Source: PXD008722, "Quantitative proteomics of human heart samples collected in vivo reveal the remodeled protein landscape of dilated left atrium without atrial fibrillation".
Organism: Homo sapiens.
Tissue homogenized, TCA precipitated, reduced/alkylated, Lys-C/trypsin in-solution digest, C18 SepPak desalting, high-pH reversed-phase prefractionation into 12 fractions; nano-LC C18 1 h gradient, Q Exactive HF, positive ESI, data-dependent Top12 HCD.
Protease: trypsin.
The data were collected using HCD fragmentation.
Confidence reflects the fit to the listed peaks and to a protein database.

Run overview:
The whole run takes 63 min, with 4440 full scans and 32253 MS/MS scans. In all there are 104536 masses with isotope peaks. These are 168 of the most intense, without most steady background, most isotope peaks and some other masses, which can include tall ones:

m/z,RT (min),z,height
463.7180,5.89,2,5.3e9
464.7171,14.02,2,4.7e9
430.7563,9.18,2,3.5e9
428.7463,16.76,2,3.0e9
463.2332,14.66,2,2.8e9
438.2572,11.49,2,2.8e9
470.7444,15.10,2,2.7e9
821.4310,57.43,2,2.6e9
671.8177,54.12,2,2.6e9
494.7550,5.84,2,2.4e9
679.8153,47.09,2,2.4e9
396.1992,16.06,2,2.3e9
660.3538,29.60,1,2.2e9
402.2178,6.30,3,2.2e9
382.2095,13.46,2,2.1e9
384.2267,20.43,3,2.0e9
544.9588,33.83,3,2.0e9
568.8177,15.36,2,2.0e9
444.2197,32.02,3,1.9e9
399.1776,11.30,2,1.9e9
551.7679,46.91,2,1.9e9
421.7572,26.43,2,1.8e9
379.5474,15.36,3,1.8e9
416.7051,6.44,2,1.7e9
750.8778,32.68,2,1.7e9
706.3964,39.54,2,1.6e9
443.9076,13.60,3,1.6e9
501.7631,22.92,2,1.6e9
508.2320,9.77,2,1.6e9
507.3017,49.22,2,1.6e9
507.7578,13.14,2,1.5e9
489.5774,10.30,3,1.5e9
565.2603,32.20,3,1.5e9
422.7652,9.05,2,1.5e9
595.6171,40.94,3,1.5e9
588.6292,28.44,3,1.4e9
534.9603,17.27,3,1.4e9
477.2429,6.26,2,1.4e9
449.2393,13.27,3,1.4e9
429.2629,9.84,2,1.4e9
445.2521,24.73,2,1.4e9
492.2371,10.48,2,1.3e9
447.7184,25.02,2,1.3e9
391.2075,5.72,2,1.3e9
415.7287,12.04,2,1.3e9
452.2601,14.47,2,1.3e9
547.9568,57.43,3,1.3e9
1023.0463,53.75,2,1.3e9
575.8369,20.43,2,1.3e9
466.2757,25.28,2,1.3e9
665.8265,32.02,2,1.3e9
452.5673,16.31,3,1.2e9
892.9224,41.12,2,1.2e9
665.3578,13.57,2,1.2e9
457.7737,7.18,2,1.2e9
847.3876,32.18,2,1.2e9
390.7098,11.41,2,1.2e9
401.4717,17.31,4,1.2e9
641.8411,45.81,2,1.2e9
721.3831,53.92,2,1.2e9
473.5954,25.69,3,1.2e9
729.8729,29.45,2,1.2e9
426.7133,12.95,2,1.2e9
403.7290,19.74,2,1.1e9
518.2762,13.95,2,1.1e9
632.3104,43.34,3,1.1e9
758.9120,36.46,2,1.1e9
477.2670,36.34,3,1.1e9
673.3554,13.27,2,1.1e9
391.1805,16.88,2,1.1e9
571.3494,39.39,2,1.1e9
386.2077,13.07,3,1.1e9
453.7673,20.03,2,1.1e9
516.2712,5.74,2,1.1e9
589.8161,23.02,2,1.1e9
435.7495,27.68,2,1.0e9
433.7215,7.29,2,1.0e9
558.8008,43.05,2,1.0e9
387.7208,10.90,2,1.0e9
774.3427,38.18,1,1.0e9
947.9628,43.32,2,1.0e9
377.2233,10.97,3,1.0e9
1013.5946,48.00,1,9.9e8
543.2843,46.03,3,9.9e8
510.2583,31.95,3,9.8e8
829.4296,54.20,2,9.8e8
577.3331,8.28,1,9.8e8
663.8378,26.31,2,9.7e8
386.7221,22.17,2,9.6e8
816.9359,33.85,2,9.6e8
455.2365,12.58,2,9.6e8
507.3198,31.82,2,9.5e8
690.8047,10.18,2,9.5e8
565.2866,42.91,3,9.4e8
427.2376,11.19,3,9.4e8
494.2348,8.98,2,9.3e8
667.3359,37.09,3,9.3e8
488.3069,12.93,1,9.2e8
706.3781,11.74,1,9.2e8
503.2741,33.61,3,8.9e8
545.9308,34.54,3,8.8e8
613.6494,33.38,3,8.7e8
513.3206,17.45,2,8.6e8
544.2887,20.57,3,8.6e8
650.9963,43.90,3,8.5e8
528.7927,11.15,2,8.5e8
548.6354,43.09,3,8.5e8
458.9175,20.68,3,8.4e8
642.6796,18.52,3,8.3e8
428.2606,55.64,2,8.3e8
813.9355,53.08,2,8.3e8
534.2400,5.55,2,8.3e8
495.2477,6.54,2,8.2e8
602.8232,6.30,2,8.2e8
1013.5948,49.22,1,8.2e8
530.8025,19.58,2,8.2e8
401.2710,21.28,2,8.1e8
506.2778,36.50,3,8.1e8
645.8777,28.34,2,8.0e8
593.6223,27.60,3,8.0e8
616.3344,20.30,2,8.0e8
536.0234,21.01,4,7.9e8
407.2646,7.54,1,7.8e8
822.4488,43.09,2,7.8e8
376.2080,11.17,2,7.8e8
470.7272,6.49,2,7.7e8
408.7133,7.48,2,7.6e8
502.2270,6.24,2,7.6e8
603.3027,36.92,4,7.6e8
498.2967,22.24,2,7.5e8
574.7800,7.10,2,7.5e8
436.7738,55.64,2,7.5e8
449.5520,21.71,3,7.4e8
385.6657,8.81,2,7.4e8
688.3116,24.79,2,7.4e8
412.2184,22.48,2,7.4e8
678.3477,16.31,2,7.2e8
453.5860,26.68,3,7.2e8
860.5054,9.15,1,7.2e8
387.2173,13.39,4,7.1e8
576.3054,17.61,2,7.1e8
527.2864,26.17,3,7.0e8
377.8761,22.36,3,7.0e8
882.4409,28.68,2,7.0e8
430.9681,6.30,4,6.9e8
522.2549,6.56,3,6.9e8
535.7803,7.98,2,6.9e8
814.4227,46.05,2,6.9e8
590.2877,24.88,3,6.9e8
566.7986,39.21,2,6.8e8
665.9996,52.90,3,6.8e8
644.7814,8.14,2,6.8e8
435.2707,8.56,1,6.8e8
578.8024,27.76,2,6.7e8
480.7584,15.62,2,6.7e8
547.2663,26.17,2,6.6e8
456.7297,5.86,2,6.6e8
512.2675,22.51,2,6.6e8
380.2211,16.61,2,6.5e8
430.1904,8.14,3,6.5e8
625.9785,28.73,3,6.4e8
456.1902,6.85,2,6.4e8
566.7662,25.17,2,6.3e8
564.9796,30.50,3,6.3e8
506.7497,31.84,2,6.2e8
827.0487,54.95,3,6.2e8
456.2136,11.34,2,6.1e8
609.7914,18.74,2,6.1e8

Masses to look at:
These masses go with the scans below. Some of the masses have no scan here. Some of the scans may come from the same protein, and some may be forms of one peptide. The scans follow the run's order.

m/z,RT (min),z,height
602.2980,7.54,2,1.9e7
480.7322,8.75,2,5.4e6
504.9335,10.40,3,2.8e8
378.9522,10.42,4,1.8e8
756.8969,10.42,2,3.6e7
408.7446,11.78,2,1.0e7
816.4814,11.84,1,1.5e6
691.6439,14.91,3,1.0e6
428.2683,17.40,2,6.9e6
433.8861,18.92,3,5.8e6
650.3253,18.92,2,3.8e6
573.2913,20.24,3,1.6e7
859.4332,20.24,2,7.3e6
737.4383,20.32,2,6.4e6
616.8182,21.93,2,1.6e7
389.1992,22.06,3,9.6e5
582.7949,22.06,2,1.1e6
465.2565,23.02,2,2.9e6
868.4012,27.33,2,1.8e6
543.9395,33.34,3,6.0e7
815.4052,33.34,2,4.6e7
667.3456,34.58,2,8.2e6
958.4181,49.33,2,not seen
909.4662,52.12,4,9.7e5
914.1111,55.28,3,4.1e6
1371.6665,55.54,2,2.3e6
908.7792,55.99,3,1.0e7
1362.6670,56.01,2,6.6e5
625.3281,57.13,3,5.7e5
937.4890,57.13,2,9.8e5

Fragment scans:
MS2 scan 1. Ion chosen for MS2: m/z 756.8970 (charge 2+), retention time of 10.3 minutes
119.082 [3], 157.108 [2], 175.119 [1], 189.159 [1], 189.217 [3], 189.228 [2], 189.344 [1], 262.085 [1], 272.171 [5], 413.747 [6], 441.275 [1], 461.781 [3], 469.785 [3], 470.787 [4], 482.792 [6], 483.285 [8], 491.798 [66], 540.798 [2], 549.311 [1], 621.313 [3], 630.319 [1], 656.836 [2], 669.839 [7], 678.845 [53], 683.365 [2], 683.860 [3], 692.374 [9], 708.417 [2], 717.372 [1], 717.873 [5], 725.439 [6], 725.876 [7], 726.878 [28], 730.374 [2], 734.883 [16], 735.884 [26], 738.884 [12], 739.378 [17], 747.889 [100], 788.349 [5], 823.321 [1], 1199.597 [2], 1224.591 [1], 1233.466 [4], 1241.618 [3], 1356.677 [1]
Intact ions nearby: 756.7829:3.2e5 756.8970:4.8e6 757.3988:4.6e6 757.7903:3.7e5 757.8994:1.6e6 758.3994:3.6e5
Interpretation: ESAGADTRPTVRPR (0.99)
Labelled peaks: 157.108 is y1-H2O, 175.119 is y1, 272.171 is y2, 441.275 is y7++, 482.792 is y8-H2O++, 483.285 is y8-NH3++, 491.798 is y8++, 540.798 is y9-NH3++, 549.311 is y9++, 621.313 is b12++, 669.839 is b13++, 683.365 is y13-H2O++, 683.860 is y13-NH3++, 692.374 is y13++, 708.417 is y6-NH3, 725.439 is y6, 747.889 is prec-H2O++, 788.349 is b8, 1224.591 is b12-NH3, 1241.618 is b12

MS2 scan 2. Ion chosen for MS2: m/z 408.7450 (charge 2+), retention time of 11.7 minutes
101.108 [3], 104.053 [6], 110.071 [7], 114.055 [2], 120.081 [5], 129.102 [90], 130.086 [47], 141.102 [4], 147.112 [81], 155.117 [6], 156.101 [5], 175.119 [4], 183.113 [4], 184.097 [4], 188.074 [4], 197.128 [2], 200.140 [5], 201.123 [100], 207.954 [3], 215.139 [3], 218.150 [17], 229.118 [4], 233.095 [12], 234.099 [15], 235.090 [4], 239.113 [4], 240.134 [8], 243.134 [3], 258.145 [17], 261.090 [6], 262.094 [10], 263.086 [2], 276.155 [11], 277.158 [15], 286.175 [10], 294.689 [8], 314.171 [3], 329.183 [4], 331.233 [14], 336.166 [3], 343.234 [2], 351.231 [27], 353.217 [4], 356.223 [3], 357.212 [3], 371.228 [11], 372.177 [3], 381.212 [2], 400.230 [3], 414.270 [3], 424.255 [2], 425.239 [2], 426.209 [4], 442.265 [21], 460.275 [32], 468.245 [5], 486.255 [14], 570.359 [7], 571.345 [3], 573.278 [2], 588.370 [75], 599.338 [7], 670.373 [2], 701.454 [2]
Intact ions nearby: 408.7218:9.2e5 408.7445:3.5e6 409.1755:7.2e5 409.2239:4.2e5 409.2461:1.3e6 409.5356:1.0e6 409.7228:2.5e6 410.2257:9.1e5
Interpretation: DIKEIAK (0.99)
Labelled peaks: 101.108 is immonium K, 129.102 is y1-H2O, 130.086 is y1-NH3, 147.112 is y1, 200.140 is y2-H2O, 201.123 is a2, 215.139 is internal EI-CO, 218.150 is y2, 229.118 is b2, 240.134 is internal KE-H2O, 243.134 is internal EI, 258.145 is internal KE, 286.175 is y5-NH3++, 294.689 is y5++, 314.171 is internal EIA, 331.233 is y3, 351.231 is y6++, 353.217 is internal IKE-H2O, 357.212 is b3, 371.228 is internal IKE, 400.230 is prec-NH3++, 442.265 is y4-H2O, 460.275 is y4, 468.245 is b4-H2O, 486.255 is b4, 570.359 is y5-H2O, 571.345 is y5-NH3, 588.370 is y5, 599.338 is b5, 670.373 is b6, 701.454 is y6

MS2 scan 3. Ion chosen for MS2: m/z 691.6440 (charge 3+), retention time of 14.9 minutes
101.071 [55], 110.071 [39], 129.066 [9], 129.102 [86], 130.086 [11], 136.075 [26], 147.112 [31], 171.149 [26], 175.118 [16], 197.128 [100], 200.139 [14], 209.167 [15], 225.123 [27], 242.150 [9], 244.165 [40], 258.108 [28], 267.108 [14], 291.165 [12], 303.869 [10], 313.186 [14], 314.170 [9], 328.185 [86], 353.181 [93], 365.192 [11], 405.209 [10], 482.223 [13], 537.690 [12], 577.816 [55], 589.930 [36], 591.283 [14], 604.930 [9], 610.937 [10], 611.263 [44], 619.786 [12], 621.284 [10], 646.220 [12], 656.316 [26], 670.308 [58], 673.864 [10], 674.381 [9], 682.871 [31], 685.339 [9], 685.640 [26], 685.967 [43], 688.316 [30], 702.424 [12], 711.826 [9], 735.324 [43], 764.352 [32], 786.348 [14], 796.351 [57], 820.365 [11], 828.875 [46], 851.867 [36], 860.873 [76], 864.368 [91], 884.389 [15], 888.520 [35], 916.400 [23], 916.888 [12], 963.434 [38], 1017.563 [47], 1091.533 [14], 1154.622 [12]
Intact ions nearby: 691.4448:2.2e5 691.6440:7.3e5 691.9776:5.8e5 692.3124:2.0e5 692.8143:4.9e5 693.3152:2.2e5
Interpretation: [-17.0265]-QIQESEHM[+15.9949]KVENSENGSK (0.99)
Labelled peaks: 101.071 is immonium Q, 110.071 is immonium H, 129.102 is y1-H2O, 130.086 is y1-NH3, 147.112 is y1, 197.128 is a2, 225.123 is b2, 242.150 is internal IQ, 258.108 is internal QE, 267.108 is internal EH, 291.165 is y3, 353.181 is b3, 405.209 is y4, 482.223 is b4, 619.786 is y11++, 621.284 is y6, 656.316 is y12-CH4SO++, 670.308 is prec-CH4SO+++, 685.640 is prec-H2O+++, 685.967 is prec-NH3+++, 688.316 is y12++, 735.324 is y7, 764.352 is y14-CH4SO++, 796.351 is y14++, 828.875 is y15-CH4SO++, 851.867 is y15-H2O++, 860.873 is y15++, 864.368 is y8, 963.434 is y9, 1091.533 is y10

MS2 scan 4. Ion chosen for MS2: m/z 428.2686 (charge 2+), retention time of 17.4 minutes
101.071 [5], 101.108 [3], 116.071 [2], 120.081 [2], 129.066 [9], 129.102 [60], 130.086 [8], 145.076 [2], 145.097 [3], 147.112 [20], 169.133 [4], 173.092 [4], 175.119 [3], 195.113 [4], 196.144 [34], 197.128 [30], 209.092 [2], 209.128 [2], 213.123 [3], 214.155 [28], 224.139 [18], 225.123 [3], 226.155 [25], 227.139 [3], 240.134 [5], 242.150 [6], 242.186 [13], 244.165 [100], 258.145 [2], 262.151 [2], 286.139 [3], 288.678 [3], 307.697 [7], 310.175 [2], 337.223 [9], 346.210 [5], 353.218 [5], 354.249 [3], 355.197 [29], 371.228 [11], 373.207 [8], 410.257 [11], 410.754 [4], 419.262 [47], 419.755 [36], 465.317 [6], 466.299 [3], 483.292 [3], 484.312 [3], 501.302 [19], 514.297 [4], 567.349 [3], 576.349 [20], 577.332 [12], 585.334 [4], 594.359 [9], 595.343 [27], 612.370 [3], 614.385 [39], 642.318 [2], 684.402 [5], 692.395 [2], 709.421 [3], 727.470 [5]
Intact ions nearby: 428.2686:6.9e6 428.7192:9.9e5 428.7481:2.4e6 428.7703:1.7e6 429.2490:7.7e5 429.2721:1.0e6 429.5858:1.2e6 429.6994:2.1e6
Interpretation: AVAKLEPK (0.75); else AVALKEPK (0.15)
Labelled peaks, assuming the first: 101.108 is immonium K, 129.102 is y1-H2O, 130.086 is y1-NH3, 147.112 is y1, 214.155 is a3, 224.139 is b3-H2O, 226.155 is y2-H2O, 227.139 is y2-NH3, 242.150 is b3, 242.186 is internal KL, 244.165 is y2, 307.697 is y5++, 346.210 is b7-H2O++, 353.218 is b4-NH3, 355.197 is y3-H2O, 371.228 is internal KLE, 373.207 is y3, 419.262 is prec-H2O++, 419.755 is prec-NH3++, 465.317 is b5-H2O, 466.299 is b5-NH3, 594.359 is b6-H2O, 595.343 is b6-NH3, 612.370 is b6, 614.385 is y5, 692.395 is b7-NH3, 709.421 is b7

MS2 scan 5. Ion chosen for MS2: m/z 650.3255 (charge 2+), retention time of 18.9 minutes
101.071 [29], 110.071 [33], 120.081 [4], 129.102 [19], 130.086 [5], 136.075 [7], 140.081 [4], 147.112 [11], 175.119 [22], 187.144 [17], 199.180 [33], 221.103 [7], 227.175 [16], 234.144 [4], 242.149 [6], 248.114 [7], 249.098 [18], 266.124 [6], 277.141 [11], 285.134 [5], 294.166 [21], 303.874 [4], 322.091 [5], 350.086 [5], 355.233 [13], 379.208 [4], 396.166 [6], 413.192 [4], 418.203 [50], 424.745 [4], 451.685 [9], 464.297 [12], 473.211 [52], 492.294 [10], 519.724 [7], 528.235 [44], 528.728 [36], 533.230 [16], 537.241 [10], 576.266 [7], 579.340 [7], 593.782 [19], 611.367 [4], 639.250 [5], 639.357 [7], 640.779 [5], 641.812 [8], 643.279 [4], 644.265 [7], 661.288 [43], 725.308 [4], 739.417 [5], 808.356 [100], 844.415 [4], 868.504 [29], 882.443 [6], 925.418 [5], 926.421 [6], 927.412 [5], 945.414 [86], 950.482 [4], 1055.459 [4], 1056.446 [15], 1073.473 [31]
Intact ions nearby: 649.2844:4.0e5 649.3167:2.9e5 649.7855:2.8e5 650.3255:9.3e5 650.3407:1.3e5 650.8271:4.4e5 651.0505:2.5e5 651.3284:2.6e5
Interpretation: LLQHFQDGGER (0.99)
Labelled peaks: 101.071 is immonium Q, 110.071 is immonium H, 120.081 is immonium F, 175.119 is y1, 199.180 is a2, 227.175 is b2, 242.149 is internal LQ, 266.124 is internal QH, 285.134 is internal HF, 355.233 is b3, 379.208 is internal LQH, 396.166 is y7-NH3++, 413.192 is internal QHF, 418.203 is y4, 464.297 is a4, 473.211 is y8++, 492.294 is b4, 528.235 is y9-H2O++, 528.728 is y9-NH3++, 533.230 is y5, 537.241 is y9++, 593.782 is y10++, 611.367 is a5, 639.357 is b5, 641.812 is prec-NH3++, 643.279 is y6-H2O, 644.265 is y6-NH3, 661.288 is y6, 808.356 is y7, 882.443 is b7, 927.412 is y8-H2O, 945.414 is y8, 1055.459 is y9-H2O, 1056.446 is y9-NH3, 1073.473 is y9

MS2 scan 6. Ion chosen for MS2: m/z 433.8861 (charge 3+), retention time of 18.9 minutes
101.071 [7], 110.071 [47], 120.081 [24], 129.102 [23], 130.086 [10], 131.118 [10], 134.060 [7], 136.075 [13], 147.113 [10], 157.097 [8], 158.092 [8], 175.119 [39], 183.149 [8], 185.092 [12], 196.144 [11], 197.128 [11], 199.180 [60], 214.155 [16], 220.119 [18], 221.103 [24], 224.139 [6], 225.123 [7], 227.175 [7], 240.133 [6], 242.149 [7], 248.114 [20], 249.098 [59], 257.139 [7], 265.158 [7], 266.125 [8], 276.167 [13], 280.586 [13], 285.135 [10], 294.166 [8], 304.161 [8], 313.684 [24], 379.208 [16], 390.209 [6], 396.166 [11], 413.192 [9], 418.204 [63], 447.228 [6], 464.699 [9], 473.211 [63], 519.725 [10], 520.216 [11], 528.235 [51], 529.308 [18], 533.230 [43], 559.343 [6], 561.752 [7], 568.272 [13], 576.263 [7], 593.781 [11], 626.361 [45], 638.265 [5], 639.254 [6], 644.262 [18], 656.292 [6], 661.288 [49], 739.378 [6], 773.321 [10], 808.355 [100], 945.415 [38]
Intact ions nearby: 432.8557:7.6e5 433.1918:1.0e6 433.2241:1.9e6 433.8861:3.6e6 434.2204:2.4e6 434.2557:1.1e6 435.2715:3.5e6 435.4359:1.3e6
Same neutral mass as scan 5, at another charge and at about the same time. Shared peaks include that scan's y1, y4, y5, y6, y7, y8, y8++ and y10++.
Interpretation: LLQHFQDGGER (0.99)
Labelled peaks: 101.071 is immonium Q, 110.071 is immonium H, 120.081 is immonium F, 158.092 is y1-NH3, 175.119 is y1, 199.180 is a2, 214.155 is internal LQ-CO, 227.175 is b2, 242.149 is internal LQ, 257.139 is internal HF-CO, 266.125 is internal QH, 285.135 is internal HF, 304.161 is y2, 379.208 is internal LQH, 396.166 is y7-NH3++, 413.192 is internal QHF, 418.204 is y4, 464.699 is y8-NH3++, 473.211 is y8++, 528.235 is y9-H2O++, 533.230 is y5, 593.781 is y10++, 644.262 is y6-NH3, 661.288 is y6, 808.355 is y7, 945.415 is y8

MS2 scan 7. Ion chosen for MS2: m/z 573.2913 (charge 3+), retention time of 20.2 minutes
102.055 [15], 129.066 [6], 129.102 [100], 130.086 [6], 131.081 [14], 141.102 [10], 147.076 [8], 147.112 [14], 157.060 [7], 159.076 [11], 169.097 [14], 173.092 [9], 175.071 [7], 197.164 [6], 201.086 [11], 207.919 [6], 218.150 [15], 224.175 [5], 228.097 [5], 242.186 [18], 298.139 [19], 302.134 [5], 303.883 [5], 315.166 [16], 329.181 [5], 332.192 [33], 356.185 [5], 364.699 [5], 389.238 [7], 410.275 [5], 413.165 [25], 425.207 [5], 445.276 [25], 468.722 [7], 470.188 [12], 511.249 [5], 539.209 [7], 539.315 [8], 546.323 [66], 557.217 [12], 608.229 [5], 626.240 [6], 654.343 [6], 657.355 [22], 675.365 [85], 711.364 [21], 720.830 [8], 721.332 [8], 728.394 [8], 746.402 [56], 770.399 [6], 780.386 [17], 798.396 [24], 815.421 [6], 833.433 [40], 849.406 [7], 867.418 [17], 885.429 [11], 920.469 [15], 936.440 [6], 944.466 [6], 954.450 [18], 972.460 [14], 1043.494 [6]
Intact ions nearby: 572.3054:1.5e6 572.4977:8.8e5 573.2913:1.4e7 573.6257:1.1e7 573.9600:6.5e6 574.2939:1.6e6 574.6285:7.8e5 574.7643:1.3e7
Interpretation: KLPAEN[+0.9840]GSSSAETLNAK (0.99)
Labelled peaks: 102.055 is immonium E, 129.102 is y1-H2O, 130.086 is y1-NH3, 131.081 is internal SA-CO, 141.102 is internal PA-CO, 147.076 is internal SS-CO, 147.112 is y1, 157.060 is internal SS-H2O, 159.076 is internal SA, 169.097 is internal PA, 173.092 is internal AE-CO, 175.071 is internal SS, 201.086 is internal AE, 218.150 is y2, 224.175 is b2-H2O, 242.186 is b2, 298.139 is internal PAE, 302.134 is internal AET, 315.166 is y3-NH3, 329.181 is y6-H2O++, 332.192 is y3, 356.185 is b7++, 364.699 is y7-H2O++, 410.275 is b4, 413.165 is internal PAEN[+0.9840], 445.276 is y4, 470.188 is internal PAEN[+0.9840]G, 539.315 is b5, 546.323 is y5, 557.217 is internal PAEN[+0.9840]GS, 654.343 is b6, 657.355 is y6-H2O, 675.365 is y6, 711.364 is b7, 728.394 is y7-H2O, 746.402 is y7, 770.399 is a8, 780.386 is b8-H2O, 798.396 is b8, 815.421 is y8-H2O, 833.433 is y8, 867.418 is b9-H2O, 885.429 is b9, 920.469 is y9, 944.466 is a10, 954.450 is b10-H2O, 972.460 is b10, 1043.494 is b11

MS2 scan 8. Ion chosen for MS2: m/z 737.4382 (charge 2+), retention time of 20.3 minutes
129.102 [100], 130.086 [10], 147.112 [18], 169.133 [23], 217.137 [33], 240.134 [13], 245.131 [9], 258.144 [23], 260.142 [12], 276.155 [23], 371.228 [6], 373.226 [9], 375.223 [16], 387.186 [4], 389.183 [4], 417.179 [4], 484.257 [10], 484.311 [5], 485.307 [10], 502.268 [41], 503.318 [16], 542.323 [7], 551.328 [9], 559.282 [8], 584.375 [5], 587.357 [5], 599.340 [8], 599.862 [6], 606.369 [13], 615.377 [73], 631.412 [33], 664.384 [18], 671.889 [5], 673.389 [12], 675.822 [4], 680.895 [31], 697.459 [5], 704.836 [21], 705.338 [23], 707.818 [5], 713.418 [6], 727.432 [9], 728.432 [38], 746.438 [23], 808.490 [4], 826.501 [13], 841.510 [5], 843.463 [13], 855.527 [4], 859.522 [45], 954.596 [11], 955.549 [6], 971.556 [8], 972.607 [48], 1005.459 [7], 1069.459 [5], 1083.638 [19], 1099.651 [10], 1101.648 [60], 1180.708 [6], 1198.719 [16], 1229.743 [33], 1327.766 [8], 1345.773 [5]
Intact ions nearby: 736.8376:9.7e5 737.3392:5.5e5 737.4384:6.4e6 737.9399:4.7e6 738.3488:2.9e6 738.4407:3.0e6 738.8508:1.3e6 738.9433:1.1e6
Interpretation: unassigned

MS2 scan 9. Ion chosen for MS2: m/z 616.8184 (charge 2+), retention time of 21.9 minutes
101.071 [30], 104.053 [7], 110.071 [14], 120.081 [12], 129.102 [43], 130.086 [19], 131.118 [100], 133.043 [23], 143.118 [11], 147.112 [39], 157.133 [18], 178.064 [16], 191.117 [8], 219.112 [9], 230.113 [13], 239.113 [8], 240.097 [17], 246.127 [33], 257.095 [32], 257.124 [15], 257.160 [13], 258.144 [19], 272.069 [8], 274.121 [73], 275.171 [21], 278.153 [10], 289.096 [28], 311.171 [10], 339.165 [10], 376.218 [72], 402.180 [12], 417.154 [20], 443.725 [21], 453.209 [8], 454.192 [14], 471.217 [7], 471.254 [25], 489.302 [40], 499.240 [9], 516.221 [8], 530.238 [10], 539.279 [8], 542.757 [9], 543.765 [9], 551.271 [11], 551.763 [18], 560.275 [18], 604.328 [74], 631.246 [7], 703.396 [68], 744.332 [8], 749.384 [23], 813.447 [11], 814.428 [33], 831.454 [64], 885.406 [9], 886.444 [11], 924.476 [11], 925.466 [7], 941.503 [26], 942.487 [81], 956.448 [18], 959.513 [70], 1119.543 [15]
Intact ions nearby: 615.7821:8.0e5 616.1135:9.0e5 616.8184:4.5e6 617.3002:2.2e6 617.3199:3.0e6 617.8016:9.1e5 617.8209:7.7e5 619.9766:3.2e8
Interpretation: LC[+57.0215]QQVDITQK (0.99)
Labelled peaks: 101.071 is immonium Q, 129.102 is y1-H2O, 130.086 is y1-NH3, 133.043 is immonium C(cam), 147.112 is y1, 230.113 is internal TQ, 246.127 is a2, 257.124 is internal QQ, 257.160 is y2-H2O, 258.144 is y2-NH3, 274.121 is b2, 275.171 is y2, 289.096 is internal C[+57.0215]Q, 376.218 is y3, 402.180 is b3, 417.154 is internal C[+57.0215]QQ, 471.217 is internal QQVD, 471.254 is y8-H2O++, 489.302 is y4, 516.221 is internal C[+57.0215]QQV, 530.238 is b4, 551.271 is y9-H2O++, 551.763 is y9-NH3++, 560.275 is y9++, 604.328 is y5, 703.396 is y6, 744.332 is b6, 813.447 is y7-H2O, 814.428 is y7-NH3, 831.454 is y7, 941.503 is y8-H2O, 942.487 is y8-NH3, 959.513 is y8, 1119.543 is y9

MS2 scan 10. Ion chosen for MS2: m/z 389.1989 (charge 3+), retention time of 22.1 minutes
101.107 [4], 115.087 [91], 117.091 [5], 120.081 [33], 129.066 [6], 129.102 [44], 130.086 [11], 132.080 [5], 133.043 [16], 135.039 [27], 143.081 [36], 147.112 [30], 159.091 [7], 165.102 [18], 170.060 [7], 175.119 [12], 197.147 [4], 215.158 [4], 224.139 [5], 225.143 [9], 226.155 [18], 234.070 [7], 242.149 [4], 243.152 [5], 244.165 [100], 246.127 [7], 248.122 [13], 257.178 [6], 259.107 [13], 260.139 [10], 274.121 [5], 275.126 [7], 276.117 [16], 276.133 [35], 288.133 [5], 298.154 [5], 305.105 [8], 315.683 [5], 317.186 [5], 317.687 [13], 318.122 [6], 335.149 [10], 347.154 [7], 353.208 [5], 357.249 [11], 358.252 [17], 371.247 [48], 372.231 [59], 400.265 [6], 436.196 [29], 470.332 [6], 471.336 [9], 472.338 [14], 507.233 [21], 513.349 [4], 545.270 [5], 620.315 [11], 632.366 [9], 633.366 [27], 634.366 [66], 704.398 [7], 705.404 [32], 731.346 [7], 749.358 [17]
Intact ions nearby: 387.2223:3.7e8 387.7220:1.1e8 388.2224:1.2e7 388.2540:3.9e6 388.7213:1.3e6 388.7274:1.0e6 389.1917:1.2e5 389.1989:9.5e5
Interpretation: TWKELATC[+57.0215]R picked at isotope +1 (0.90)
Labelled peaks: 101.107 is immonium K, 133.043 is immonium C(cam), 159.091 is immonium W, 175.119 is y1, 260.139 is a2, 288.133 is b2, 318.122 is y2-NH3, 335.149 is y2, 436.196 is y3, 507.233 is y4, 545.270 is b4, 620.315 is y5, 731.346 is y6-H2O, 749.358 is y6

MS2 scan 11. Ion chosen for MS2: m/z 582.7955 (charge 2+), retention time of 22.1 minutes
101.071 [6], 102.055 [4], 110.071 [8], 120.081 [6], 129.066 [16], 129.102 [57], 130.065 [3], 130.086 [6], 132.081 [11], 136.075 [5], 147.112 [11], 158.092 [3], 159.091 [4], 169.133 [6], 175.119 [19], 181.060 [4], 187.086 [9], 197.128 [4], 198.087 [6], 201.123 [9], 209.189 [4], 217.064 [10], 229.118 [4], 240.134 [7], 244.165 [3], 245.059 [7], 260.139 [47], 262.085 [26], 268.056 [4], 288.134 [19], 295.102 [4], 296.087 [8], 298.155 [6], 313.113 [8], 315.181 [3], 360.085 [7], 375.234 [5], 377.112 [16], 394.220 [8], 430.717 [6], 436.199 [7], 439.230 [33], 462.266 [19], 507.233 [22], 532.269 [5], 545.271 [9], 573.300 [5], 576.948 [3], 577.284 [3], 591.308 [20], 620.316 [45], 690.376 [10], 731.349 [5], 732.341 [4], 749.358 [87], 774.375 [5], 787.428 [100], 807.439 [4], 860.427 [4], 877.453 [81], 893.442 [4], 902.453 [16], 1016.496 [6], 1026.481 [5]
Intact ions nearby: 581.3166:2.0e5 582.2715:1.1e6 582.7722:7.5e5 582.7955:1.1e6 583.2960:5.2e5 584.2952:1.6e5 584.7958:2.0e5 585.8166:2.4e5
Interpretation: TWKELATC[+57.0215]R (0.99)
Labelled peaks: 102.055 is immonium E, 158.092 is y1-NH3, 159.091 is immonium W, 175.119 is y1, 260.139 is a2, 288.134 is b2, 315.181 is internal WK, 430.717 is y7-NH3++, 436.199 is y3, 439.230 is y7++, 507.233 is y4, 532.269 is y8++, 545.271 is b4, 620.316 is y5, 731.349 is y6-H2O, 749.358 is y6, 860.427 is y7-NH3, 877.453 is y7
Likely interfering peptide: M[+15.9949]NDPVESSLR (2+, m/z 582.27): 262.085 is b2, 375.234 is y3, 377.112 is b3, 462.266 is y4, 591.308 is y5, 690.376 is y6, 787.428 is y7, 902.453 is y8, 1016.496 is y9

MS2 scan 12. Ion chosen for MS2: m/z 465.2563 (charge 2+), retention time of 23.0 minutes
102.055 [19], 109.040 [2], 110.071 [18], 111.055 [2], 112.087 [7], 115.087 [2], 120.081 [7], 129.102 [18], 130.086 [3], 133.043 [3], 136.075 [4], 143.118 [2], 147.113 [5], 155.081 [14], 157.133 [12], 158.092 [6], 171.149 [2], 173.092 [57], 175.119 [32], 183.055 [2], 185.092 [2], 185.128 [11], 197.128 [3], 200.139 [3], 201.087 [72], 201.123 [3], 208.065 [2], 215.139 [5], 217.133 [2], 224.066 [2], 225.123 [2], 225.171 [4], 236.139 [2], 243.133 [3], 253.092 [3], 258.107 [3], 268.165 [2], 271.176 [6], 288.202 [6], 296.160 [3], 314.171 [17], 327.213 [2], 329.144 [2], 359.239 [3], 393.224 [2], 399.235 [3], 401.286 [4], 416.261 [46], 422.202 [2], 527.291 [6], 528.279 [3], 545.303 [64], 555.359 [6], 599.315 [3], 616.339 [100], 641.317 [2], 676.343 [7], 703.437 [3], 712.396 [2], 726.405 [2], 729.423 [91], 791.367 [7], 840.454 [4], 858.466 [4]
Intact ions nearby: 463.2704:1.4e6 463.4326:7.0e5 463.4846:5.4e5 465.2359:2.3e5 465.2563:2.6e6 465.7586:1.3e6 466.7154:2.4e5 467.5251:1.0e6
Interpretation: AELAEGALR (0.99)
Labelled peaks: 102.055 is immonium E, 112.087 is immonium R-NH3, 157.133 is internal LA-CO, 158.092 is y1-NH3, 173.092 is a2, 175.119 is y1, 185.128 is internal LA, 201.087 is b2, 215.139 is internal EL-CO, 225.123 is internal EL-H2O, 243.133 is internal EL, 258.107 is internal AEG, 271.176 is y2-NH3, 288.202 is y2, 296.160 is b3-H2O, 314.171 is b3, 329.144 is internal AEGA, 359.239 is y3, 399.235 is y4-NH3, 416.261 is y4, 527.291 is y5-H2O, 528.279 is y5-NH3, 545.303 is y5, 599.315 is y6-NH3, 616.339 is y6, 712.396 is y7-NH3, 729.423 is y7, 840.454 is y8-H2O, 858.466 is y8

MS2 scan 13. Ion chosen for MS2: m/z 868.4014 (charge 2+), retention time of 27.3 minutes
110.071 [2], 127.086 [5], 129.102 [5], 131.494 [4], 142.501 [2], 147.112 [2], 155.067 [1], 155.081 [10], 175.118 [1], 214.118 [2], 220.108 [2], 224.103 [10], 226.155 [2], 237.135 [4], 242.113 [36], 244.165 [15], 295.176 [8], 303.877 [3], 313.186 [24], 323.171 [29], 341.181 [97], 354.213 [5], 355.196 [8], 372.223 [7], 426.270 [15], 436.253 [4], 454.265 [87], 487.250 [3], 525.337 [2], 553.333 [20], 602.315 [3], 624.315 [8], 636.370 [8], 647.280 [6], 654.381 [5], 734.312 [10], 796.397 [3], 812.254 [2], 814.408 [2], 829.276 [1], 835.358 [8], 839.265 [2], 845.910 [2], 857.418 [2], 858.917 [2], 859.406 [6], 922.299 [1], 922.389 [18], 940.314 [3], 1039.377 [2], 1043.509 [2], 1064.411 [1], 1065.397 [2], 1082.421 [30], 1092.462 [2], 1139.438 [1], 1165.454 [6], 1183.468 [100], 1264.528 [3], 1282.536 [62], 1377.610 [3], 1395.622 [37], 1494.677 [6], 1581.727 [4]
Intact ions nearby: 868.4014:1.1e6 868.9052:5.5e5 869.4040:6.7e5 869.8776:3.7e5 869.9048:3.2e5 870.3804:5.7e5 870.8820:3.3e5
Interpretation: not identified

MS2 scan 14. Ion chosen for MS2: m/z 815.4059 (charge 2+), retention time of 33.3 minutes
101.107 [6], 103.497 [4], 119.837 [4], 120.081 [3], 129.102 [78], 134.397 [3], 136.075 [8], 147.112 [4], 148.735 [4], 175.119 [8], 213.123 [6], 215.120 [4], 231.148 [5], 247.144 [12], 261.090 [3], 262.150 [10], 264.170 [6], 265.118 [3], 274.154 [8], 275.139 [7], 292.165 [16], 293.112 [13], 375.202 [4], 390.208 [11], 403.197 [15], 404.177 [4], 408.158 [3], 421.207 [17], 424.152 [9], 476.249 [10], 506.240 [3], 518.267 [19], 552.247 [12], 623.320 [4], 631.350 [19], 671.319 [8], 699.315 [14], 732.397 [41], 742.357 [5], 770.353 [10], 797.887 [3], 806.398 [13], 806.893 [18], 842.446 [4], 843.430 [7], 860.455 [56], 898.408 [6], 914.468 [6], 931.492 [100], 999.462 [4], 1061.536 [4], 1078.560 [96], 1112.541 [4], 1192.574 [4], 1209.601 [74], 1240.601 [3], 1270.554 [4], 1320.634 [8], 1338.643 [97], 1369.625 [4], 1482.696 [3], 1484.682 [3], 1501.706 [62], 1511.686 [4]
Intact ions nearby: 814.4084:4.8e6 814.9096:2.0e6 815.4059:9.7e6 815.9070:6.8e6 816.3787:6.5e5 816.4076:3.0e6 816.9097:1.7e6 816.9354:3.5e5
Interpretation: KYEMFAQTLQQSR (0.99)
Labelled peaks: 101.107 is a1, 120.081 is immonium F, 136.075 is immonium Y, 175.119 is y1, 261.090 is internal EM, 262.150 is y2, 264.170 is a2, 265.118 is internal YE-CO, 274.154 is b2-H2O, 275.139 is b2-NH3, 292.165 is b2, 293.112 is internal YE, 390.208 is y3, 403.197 is b3-H2O, 404.177 is b3-NH3, 408.158 is internal EMF, 421.207 is b3, 424.152 is internal YEM, 518.267 is y4, 552.247 is b4, 631.350 is y5, 671.319 is a5, 699.315 is b5, 732.397 is y6, 742.357 is y12-H2O++, 770.353 is b6, 806.398 is prec-H2O++, 806.893 is prec-NH3++, 842.446 is y7-H2O, 843.430 is y7-NH3, 860.455 is y7, 898.408 is b7, 914.468 is y8-NH3, 931.492 is y8, 999.462 is b8, 1061.536 is y9-NH3, 1078.560 is y9, 1112.541 is b9, 1192.574 is y10-NH3, 1209.601 is y10, 1240.601 is b10, 1320.634 is y11-H2O, 1338.643 is y11, 1484.682 is y12-NH3, 1501.706 is y12

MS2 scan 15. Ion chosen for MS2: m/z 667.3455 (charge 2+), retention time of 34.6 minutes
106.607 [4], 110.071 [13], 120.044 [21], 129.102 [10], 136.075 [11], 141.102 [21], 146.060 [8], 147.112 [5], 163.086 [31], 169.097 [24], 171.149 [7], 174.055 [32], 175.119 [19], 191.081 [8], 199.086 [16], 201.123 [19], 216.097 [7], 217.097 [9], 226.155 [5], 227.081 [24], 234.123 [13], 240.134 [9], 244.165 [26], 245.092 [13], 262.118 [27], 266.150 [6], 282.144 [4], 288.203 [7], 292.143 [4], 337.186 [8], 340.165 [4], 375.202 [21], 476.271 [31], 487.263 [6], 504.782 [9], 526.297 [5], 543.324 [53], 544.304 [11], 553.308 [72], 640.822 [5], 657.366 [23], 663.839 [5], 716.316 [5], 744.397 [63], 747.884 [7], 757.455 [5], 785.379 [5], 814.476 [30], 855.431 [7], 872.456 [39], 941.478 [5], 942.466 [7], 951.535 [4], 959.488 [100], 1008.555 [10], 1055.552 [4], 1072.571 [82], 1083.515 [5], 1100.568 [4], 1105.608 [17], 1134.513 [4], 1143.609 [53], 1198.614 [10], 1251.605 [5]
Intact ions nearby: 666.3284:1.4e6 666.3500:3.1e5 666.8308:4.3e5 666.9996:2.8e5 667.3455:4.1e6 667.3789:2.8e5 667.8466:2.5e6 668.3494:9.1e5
Interpretation: W[+3.9949]ALSQSNPSALR (0.90)
Labelled peaks: 163.086 is a1, 175.119 is y1, 201.123 is internal LS, 216.097 is internal SQ, 234.123 is a2, 262.118 is b2, 288.203 is y2, 375.202 is b3, 526.297 is y5-NH3, 543.324 is y5, 657.366 is y6, 744.397 is y7, 855.431 is y8-NH3, 872.456 is y8, 941.478 is y9-H2O, 942.466 is y9-NH3, 959.488 is y9, 1055.552 is y10-NH3, 1072.571 is y10, 1143.609 is y11

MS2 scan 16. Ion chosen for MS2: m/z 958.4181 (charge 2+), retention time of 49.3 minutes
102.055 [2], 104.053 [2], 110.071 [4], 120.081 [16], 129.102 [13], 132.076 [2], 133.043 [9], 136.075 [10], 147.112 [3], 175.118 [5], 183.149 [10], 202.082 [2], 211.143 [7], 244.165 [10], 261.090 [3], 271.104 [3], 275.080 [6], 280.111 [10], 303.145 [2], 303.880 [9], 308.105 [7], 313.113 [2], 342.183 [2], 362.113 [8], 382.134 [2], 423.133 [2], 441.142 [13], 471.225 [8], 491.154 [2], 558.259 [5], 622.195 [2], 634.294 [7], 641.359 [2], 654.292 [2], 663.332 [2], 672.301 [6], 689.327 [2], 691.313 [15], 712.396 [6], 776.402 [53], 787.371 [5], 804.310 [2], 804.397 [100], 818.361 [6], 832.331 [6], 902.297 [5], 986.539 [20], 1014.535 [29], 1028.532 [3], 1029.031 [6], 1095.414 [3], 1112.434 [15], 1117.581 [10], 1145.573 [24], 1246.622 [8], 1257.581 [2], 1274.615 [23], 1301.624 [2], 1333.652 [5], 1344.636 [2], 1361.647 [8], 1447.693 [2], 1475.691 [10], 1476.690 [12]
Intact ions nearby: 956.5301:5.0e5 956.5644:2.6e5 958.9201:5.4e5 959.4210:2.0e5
Interpretation: YREANGLPIMESNC[+57.0215]FD (0.99)
Labelled peaks: 102.055 is immonium E, 104.053 is immonium M, 120.081 is immonium F, 133.043 is immonium C(cam), 136.075 is immonium Y, 183.149 is internal LP-CO, 202.082 is internal SN, 211.143 is internal LP, 261.090 is internal ME, 275.080 is internal NC[+57.0215], 280.111 is internal C[+57.0215]F-CO, 303.145 is b2-NH3, 308.105 is internal C[+57.0215]F, 342.183 is internal PIM, 362.113 is internal SNC[+57.0215], 423.133 is y3-H2O, 441.142 is y3, 471.225 is internal PIME, 491.154 is internal ESNC[+57.0215], 558.259 is internal PIMES, 634.294 is b5, 672.301 is internal PIMESN, 691.313 is b6, 776.402 is a7, 787.371 is b7-NH3, 804.397 is b7, 818.361 is b14++, 902.297 is y7, 986.539 is a9, 1014.535 is b9, 1095.414 is y9-NH3, 1112.434 is y9, 1117.581 is a10, 1145.573 is b10, 1246.622 is a11, 1257.581 is b11-NH3, 1274.615 is b11, 1333.652 is a12, 1361.647 is b12, 1447.693 is a13, 1475.691 is b13, 1476.690 is b13 13C

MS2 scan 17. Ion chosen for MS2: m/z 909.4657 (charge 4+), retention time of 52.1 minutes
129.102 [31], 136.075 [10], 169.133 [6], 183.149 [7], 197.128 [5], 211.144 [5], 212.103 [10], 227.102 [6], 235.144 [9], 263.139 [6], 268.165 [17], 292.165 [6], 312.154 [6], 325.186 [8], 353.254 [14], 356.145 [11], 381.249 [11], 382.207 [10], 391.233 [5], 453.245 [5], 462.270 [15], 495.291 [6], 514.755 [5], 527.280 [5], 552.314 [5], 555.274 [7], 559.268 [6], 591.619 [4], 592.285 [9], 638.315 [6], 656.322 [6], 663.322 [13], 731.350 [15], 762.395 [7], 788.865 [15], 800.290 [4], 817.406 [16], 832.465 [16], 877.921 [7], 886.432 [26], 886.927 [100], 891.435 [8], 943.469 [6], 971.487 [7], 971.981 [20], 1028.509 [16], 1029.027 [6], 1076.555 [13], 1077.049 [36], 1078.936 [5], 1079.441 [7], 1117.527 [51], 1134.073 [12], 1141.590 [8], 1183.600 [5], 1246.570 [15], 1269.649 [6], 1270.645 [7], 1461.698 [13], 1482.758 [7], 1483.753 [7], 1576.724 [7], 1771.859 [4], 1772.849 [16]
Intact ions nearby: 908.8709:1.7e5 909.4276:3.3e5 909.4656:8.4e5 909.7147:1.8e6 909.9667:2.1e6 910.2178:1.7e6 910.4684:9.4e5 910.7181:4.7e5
Interpretation: VYKAPEEPNIQVNPLGIPVN[+0.9840]SKEPEEVATC[+57.0215]VGR (0.99)
Labelled peaks: 136.075 is immonium Y, 169.133 is internal PV-CO, 183.149 is internal PL-CO, 197.128 is internal PV, 211.144 is internal PL, 212.103 is internal PN, 227.102 is internal PE, 235.144 is a2, 263.139 is b2, 268.165 is internal PLG, 292.165 is internal YK, 312.154 is internal PVN[+0.9840], 325.186 is internal PNI, 356.145 is internal PEE, 381.249 is internal PLGI, 382.207 is internal NPLG, 391.233 is b3, 453.245 is internal PNIQ, 462.270 is b4, 514.755 is b9++, 527.280 is internal PVN[+0.9840]SK, 552.314 is internal PNIQV, 559.268 is y10++, 591.619 is y16+++, 592.285 is y5, 656.322 is internal PVN[+0.9840]SKE, 663.322 is y6, 731.350 is y13++, 762.395 is y7, 788.865 is y14++, 817.406 is b7, 877.921 is y16-H2O++, 886.927 is y16++, 891.435 is y8, 943.469 is y17++, 971.981 is y18++, 1028.509 is b9, 1077.049 is y20++, 1117.527 is y10, 1134.073 is y21++, 1141.590 is b10, 1183.600 is y22++, 1246.570 is y11, 1269.649 is b11, 1270.645 is b11 13C, 1461.698 is y13, 1482.758 is b13, 1483.753 is b13 13C, 1576.724 is y14, 1772.849 is y16

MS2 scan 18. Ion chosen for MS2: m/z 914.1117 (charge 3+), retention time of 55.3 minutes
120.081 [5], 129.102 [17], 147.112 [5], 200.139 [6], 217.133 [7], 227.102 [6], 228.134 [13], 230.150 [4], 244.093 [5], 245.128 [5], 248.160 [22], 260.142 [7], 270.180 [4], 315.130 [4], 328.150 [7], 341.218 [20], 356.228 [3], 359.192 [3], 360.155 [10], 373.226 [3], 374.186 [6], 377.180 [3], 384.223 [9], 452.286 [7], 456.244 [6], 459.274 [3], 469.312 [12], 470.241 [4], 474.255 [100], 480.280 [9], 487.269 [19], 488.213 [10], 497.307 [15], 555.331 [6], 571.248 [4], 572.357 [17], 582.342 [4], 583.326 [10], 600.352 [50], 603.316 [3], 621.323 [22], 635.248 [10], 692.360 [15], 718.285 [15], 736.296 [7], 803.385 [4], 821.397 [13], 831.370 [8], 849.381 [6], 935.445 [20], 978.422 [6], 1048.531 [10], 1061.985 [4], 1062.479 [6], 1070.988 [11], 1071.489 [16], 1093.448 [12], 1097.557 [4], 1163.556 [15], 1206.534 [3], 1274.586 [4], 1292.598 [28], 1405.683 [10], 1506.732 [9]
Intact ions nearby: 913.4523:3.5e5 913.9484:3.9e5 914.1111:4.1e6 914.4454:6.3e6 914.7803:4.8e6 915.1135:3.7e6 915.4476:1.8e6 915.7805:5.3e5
Interpretation: MKNLIPFDQM[+15.9949]TIEDLNEAFPETK (0.99)
Labelled peaks: 120.081 is immonium F, 129.102 is y1-H2O, 147.112 is y1, 200.139 is internal NL-CO, 217.133 is internal PF-CO, 227.102 is internal PE, 228.134 is internal NL, 230.150 is y2-H2O, 244.093 is internal DQ, 245.128 is internal PF, 248.160 is y2, 260.142 is b2, 315.130 is internal NEA, 328.150 is internal PET, 341.218 is internal NLI, 356.228 is internal KNL, 359.192 is y3-H2O, 360.155 is internal PFD, 374.186 is b3, 456.244 is y4-H2O, 459.274 is a4, 469.312 is internal KNLI, 470.241 is b4-NH3, 474.255 is y4, 487.269 is b4, 488.213 is internal PFDQ, 572.357 is a5, 582.342 is b5-H2O, 583.326 is b5-NH3, 600.352 is b5, 603.316 is y5-H2O, 621.323 is y5, 635.248 is internal PFDQM[+15.9949], 692.360 is y6, 736.296 is internal PFDQM[+15.9949]T, 803.385 is y7-H2O, 821.397 is y7, 935.445 is y8, 1048.531 is y9, 1061.985 is y18-H2O++, 1062.479 is y18-NH3++, 1070.988 is y18++, 1071.489 is y18++ 13C, 1163.556 is y10, 1274.586 is y11-H2O, 1292.598 is y11, 1405.683 is y12, 1506.732 is y13

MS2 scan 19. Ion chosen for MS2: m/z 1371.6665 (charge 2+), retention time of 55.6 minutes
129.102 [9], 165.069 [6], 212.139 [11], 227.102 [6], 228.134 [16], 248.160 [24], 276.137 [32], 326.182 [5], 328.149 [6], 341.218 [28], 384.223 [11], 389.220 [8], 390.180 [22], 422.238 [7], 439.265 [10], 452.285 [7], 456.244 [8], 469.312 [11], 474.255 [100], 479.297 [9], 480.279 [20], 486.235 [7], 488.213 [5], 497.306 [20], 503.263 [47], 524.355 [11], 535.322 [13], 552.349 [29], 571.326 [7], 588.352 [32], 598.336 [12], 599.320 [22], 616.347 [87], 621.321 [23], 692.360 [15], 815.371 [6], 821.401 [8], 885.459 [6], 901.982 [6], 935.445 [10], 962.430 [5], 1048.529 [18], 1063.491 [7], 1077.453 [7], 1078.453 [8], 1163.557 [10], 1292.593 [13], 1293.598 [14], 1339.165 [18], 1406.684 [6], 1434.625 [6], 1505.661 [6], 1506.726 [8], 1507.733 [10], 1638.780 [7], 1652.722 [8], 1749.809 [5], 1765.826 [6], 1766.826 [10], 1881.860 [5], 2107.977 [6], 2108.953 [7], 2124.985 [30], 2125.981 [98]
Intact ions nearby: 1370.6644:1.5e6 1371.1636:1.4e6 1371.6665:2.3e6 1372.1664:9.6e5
Interpretation: M[+15.9949]KNLIPFDQMTIEDLNEAFPETK picked at isotope +2 (0.98)
Labelled peaks: 129.102 is y1-H2O, 212.139 is b2-CH4SO, 227.102 is internal PE, 228.134 is internal NL, 248.160 is y2, 276.137 is b2, 326.182 is b3-CH4SO, 328.149 is internal PET, 341.218 is internal NLI, 390.180 is b3, 439.265 is b4-CH4SO, 456.244 is y4-H2O, 469.312 is internal KNLI, 474.255 is y4, 486.235 is b4-NH3, 488.213 is internal PFDQ, 503.263 is b4, 552.349 is b5-CH4SO, 588.352 is a5, 598.336 is b5-H2O, 599.320 is b5-NH3, 616.347 is b5, 621.321 is y5, 692.360 is y6, 821.401 is y7, 935.445 is y8, 1048.529 is y9, 1163.557 is y10, 1292.593 is y11, 1293.598 is y11 13C, 1506.726 is y13, 1507.733 is y13 13C, 1765.826 is y15, 1766.826 is y15 13C, 2124.985 is y18, 2125.981 is y18 13C

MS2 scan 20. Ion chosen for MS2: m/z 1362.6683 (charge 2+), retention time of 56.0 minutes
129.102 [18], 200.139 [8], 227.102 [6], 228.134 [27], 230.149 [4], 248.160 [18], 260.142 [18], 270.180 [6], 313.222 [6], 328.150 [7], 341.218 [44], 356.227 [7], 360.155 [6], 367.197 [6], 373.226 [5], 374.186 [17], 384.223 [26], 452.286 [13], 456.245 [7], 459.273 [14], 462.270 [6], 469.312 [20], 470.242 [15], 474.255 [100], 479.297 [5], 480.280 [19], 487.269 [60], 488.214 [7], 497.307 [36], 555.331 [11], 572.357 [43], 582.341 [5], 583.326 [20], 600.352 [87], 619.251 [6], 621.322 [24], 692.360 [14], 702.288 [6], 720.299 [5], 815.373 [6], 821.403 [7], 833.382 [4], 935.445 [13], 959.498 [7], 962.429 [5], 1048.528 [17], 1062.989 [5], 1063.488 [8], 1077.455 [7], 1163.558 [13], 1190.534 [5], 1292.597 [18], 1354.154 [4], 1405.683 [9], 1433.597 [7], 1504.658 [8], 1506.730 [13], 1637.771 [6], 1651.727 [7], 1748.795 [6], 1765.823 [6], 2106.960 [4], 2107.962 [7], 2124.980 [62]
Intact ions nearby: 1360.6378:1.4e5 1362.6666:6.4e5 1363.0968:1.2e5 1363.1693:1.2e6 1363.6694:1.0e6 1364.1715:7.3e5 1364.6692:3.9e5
Compared with scan 18, the neutral mass is about 15.99 Da lighter. Shared peaks include scan 18's y6, y7, y8, y9, y10, y11, y12 and y13. Moved by the same mass, divided by the ion's charge: that scan's y18++ to 1062.989.
Interpretation: MKNLIPFDQMTIEDLNEAFPETK (0.99)
Labelled peaks: 129.102 is y1-H2O, 200.139 is internal NL-CO, 227.102 is internal PE, 228.134 is internal NL, 230.149 is y2-H2O, 248.160 is y2, 260.142 is b2, 328.150 is internal PET, 341.218 is internal NLI, 356.227 is internal KNL, 360.155 is internal PFD, 374.186 is b3, 456.245 is y4-H2O, 459.273 is a4, 469.312 is internal KNLI, 470.242 is b4-NH3, 474.255 is y4, 487.269 is b4, 488.214 is internal PFDQ, 572.357 is a5, 582.341 is b5-H2O, 583.326 is b5-NH3, 600.352 is b5, 619.251 is internal PFDQM, 621.322 is y5, 692.360 is y6, 720.299 is internal PFDQMT, 821.403 is y7, 935.445 is y8, 959.498 is b8, 1048.528 is y9, 1062.989 is y18++, 1063.488 is y18++ 13C, 1163.558 is y10, 1292.597 is y11, 1354.154 is prec-NH3++, 1405.683 is y12, 1506.730 is y13, 1637.771 is y14, 1748.795 is y15-NH3, 1765.823 is y15, 2106.960 is y18-H2O, 2107.962 is y18-NH3, 2124.980 is y18

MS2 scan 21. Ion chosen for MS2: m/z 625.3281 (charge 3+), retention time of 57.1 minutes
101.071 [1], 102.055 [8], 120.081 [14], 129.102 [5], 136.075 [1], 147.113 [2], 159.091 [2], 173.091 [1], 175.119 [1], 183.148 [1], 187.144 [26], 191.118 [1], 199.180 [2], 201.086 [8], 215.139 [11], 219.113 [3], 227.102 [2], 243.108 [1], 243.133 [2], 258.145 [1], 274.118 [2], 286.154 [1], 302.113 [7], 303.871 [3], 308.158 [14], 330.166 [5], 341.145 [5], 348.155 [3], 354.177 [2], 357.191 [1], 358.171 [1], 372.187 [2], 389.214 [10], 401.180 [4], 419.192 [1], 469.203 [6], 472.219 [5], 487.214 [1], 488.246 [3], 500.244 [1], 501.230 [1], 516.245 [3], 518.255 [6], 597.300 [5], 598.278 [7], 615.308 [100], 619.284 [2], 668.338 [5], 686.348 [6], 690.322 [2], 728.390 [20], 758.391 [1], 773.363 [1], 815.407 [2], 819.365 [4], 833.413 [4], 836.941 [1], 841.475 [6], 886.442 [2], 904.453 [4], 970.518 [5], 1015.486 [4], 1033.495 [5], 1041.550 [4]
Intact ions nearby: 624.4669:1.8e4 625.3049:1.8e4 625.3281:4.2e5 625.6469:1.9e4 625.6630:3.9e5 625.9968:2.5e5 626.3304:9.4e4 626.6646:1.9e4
Interpretation: TIDWVAFAEIIPQ[+0.9840]NQK (0.90)
Labelled peaks: 101.071 is immonium Q, 102.055 is immonium E, 120.081 is immonium F, 129.102 is y1-H2O, 147.113 is y1, 159.091 is immonium W, 173.091 is internal AE-CO, 187.144 is a2, 191.118 is internal AF-CO, 201.086 is internal AE, 215.139 is b2, 219.113 is internal AF, 227.102 is internal PQ[+0.9840], 243.108 is internal NQ, 243.133 is internal EI, 258.145 is y2-NH3, 274.118 is internal DW-CO, 286.154 is internal WV, 302.113 is internal DW, 308.158 is y5++, 330.166 is b3, 341.145 is internal PQ[+0.9840]N, 348.155 is internal FAE, 357.191 is internal WVA, 372.187 is y3-NH3, 389.214 is y3, 401.180 is internal DWV, 419.192 is internal AFAE, 469.203 is internal PQ[+0.9840]NQ, 472.219 is internal DWVA, 488.246 is a4, 500.244 is y4-H2O, 501.230 is y4-NH3, 516.245 is b4, 518.255 is y4, 597.300 is b5-H2O, 598.278 is y5-NH3, 615.308 is b5, 668.338 is b6-H2O, 686.348 is b6, 728.390 is y6, 815.407 is b7-H2O, 833.413 is b7, 841.475 is y7, 886.442 is b8-H2O, 904.453 is b8, 970.518 is y8, 1015.486 is b9-H2O, 1033.495 is b9, 1041.550 is y9

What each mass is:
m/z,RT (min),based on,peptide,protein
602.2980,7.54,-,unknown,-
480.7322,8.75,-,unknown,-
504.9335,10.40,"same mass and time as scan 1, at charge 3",ESAGADTRPTVRPR,NDUFS3
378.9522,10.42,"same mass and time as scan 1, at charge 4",ESAGADTRPTVRPR,NDUFS3
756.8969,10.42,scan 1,ESAGADTRPTVRPR,NDUFS3
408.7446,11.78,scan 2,DIKEIAK,ADK
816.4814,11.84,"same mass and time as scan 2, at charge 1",DIKEIAK,ADK
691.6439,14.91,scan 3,[-17.0265]-QIQESEHM[+15.9949]KVENSENGSK,MYLK
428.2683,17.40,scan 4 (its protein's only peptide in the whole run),AVAKLEPK (uncertain),"ZNF518B, if the peptide is right (rests on one peptide)"
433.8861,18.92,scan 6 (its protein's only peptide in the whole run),LLQHFQDGGER,OXLD1 (rests on one peptide)
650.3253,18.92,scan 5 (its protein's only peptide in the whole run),LLQHFQDGGER,OXLD1 (rests on one peptide)
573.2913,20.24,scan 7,KLPAEN[+0.9840]GSSSAETLNAK,MYLK
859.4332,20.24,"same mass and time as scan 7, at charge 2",KLPAEN[+0.9840]GSSSAETLNAK,MYLK
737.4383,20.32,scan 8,unknown,-
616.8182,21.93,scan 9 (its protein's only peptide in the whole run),LC[+57.0215]QQVDITQK,MFN1 (rests on one peptide)
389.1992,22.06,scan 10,TWKELATC[+57.0215]R picked at isotope +1,MYLK
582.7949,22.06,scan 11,TWKELATC[+57.0215]R,MYLK
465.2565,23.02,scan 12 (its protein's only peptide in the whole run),AELAEGALR,AP4M1 (rests on one peptide)
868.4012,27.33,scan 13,unknown,-
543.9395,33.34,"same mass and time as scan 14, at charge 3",KYEMFAQTLQQSR,VCP
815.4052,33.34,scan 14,KYEMFAQTLQQSR,VCP
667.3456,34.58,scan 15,W[+3.9949]ALSQSNPSALR,VCP
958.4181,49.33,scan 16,YREANGLPIMESNC[+57.0215]FD,NDUFB11
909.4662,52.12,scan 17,VYKAPEEPNIQVNPLGIPVN[+0.9840]SKEPEEVATC[+57.0215]VGR,MCAM
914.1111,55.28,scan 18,MKNLIPFDQM[+15.9949]TIEDLNEAFPETK,ATP5PD
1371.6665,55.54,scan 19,M[+15.9949]KNLIPFDQMTIEDLNEAFPETK picked at isotope +2,ATP5PD
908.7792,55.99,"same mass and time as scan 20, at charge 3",MKNLIPFDQMTIEDLNEAFPETK,ATP5PD
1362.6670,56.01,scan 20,MKNLIPFDQMTIEDLNEAFPETK,ATP5PD
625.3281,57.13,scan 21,TIDWVAFAEIIPQ[+0.9840]NQK,ATP5PD
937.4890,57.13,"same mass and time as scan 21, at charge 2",TIDWVAFAEIIPQ[+0.9840]NQK,ATP5PD

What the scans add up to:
- Scans 3, 7, 10 and 11: 3 peptides of Myosin light chain kinase, smooth muscle (MYLK, Q15746). These scans cover residues 990-1006, 1277-1294 and 1377-1385 of its 1914 residues.
- Scans 14 and 15: 2 peptides of Transitional endoplasmic reticulum ATPase (VCP, P55072). These scans cover residues 454-465 and 754-766 of its 806 residues.
- Scans 18, 19, 20 and 21: 2 peptides of ATP synthase peripheral stalk subunit d, mitochondrial (ATP5PD, O75947). These scans cover residues 10-25 and 122-144 of its 161 residues.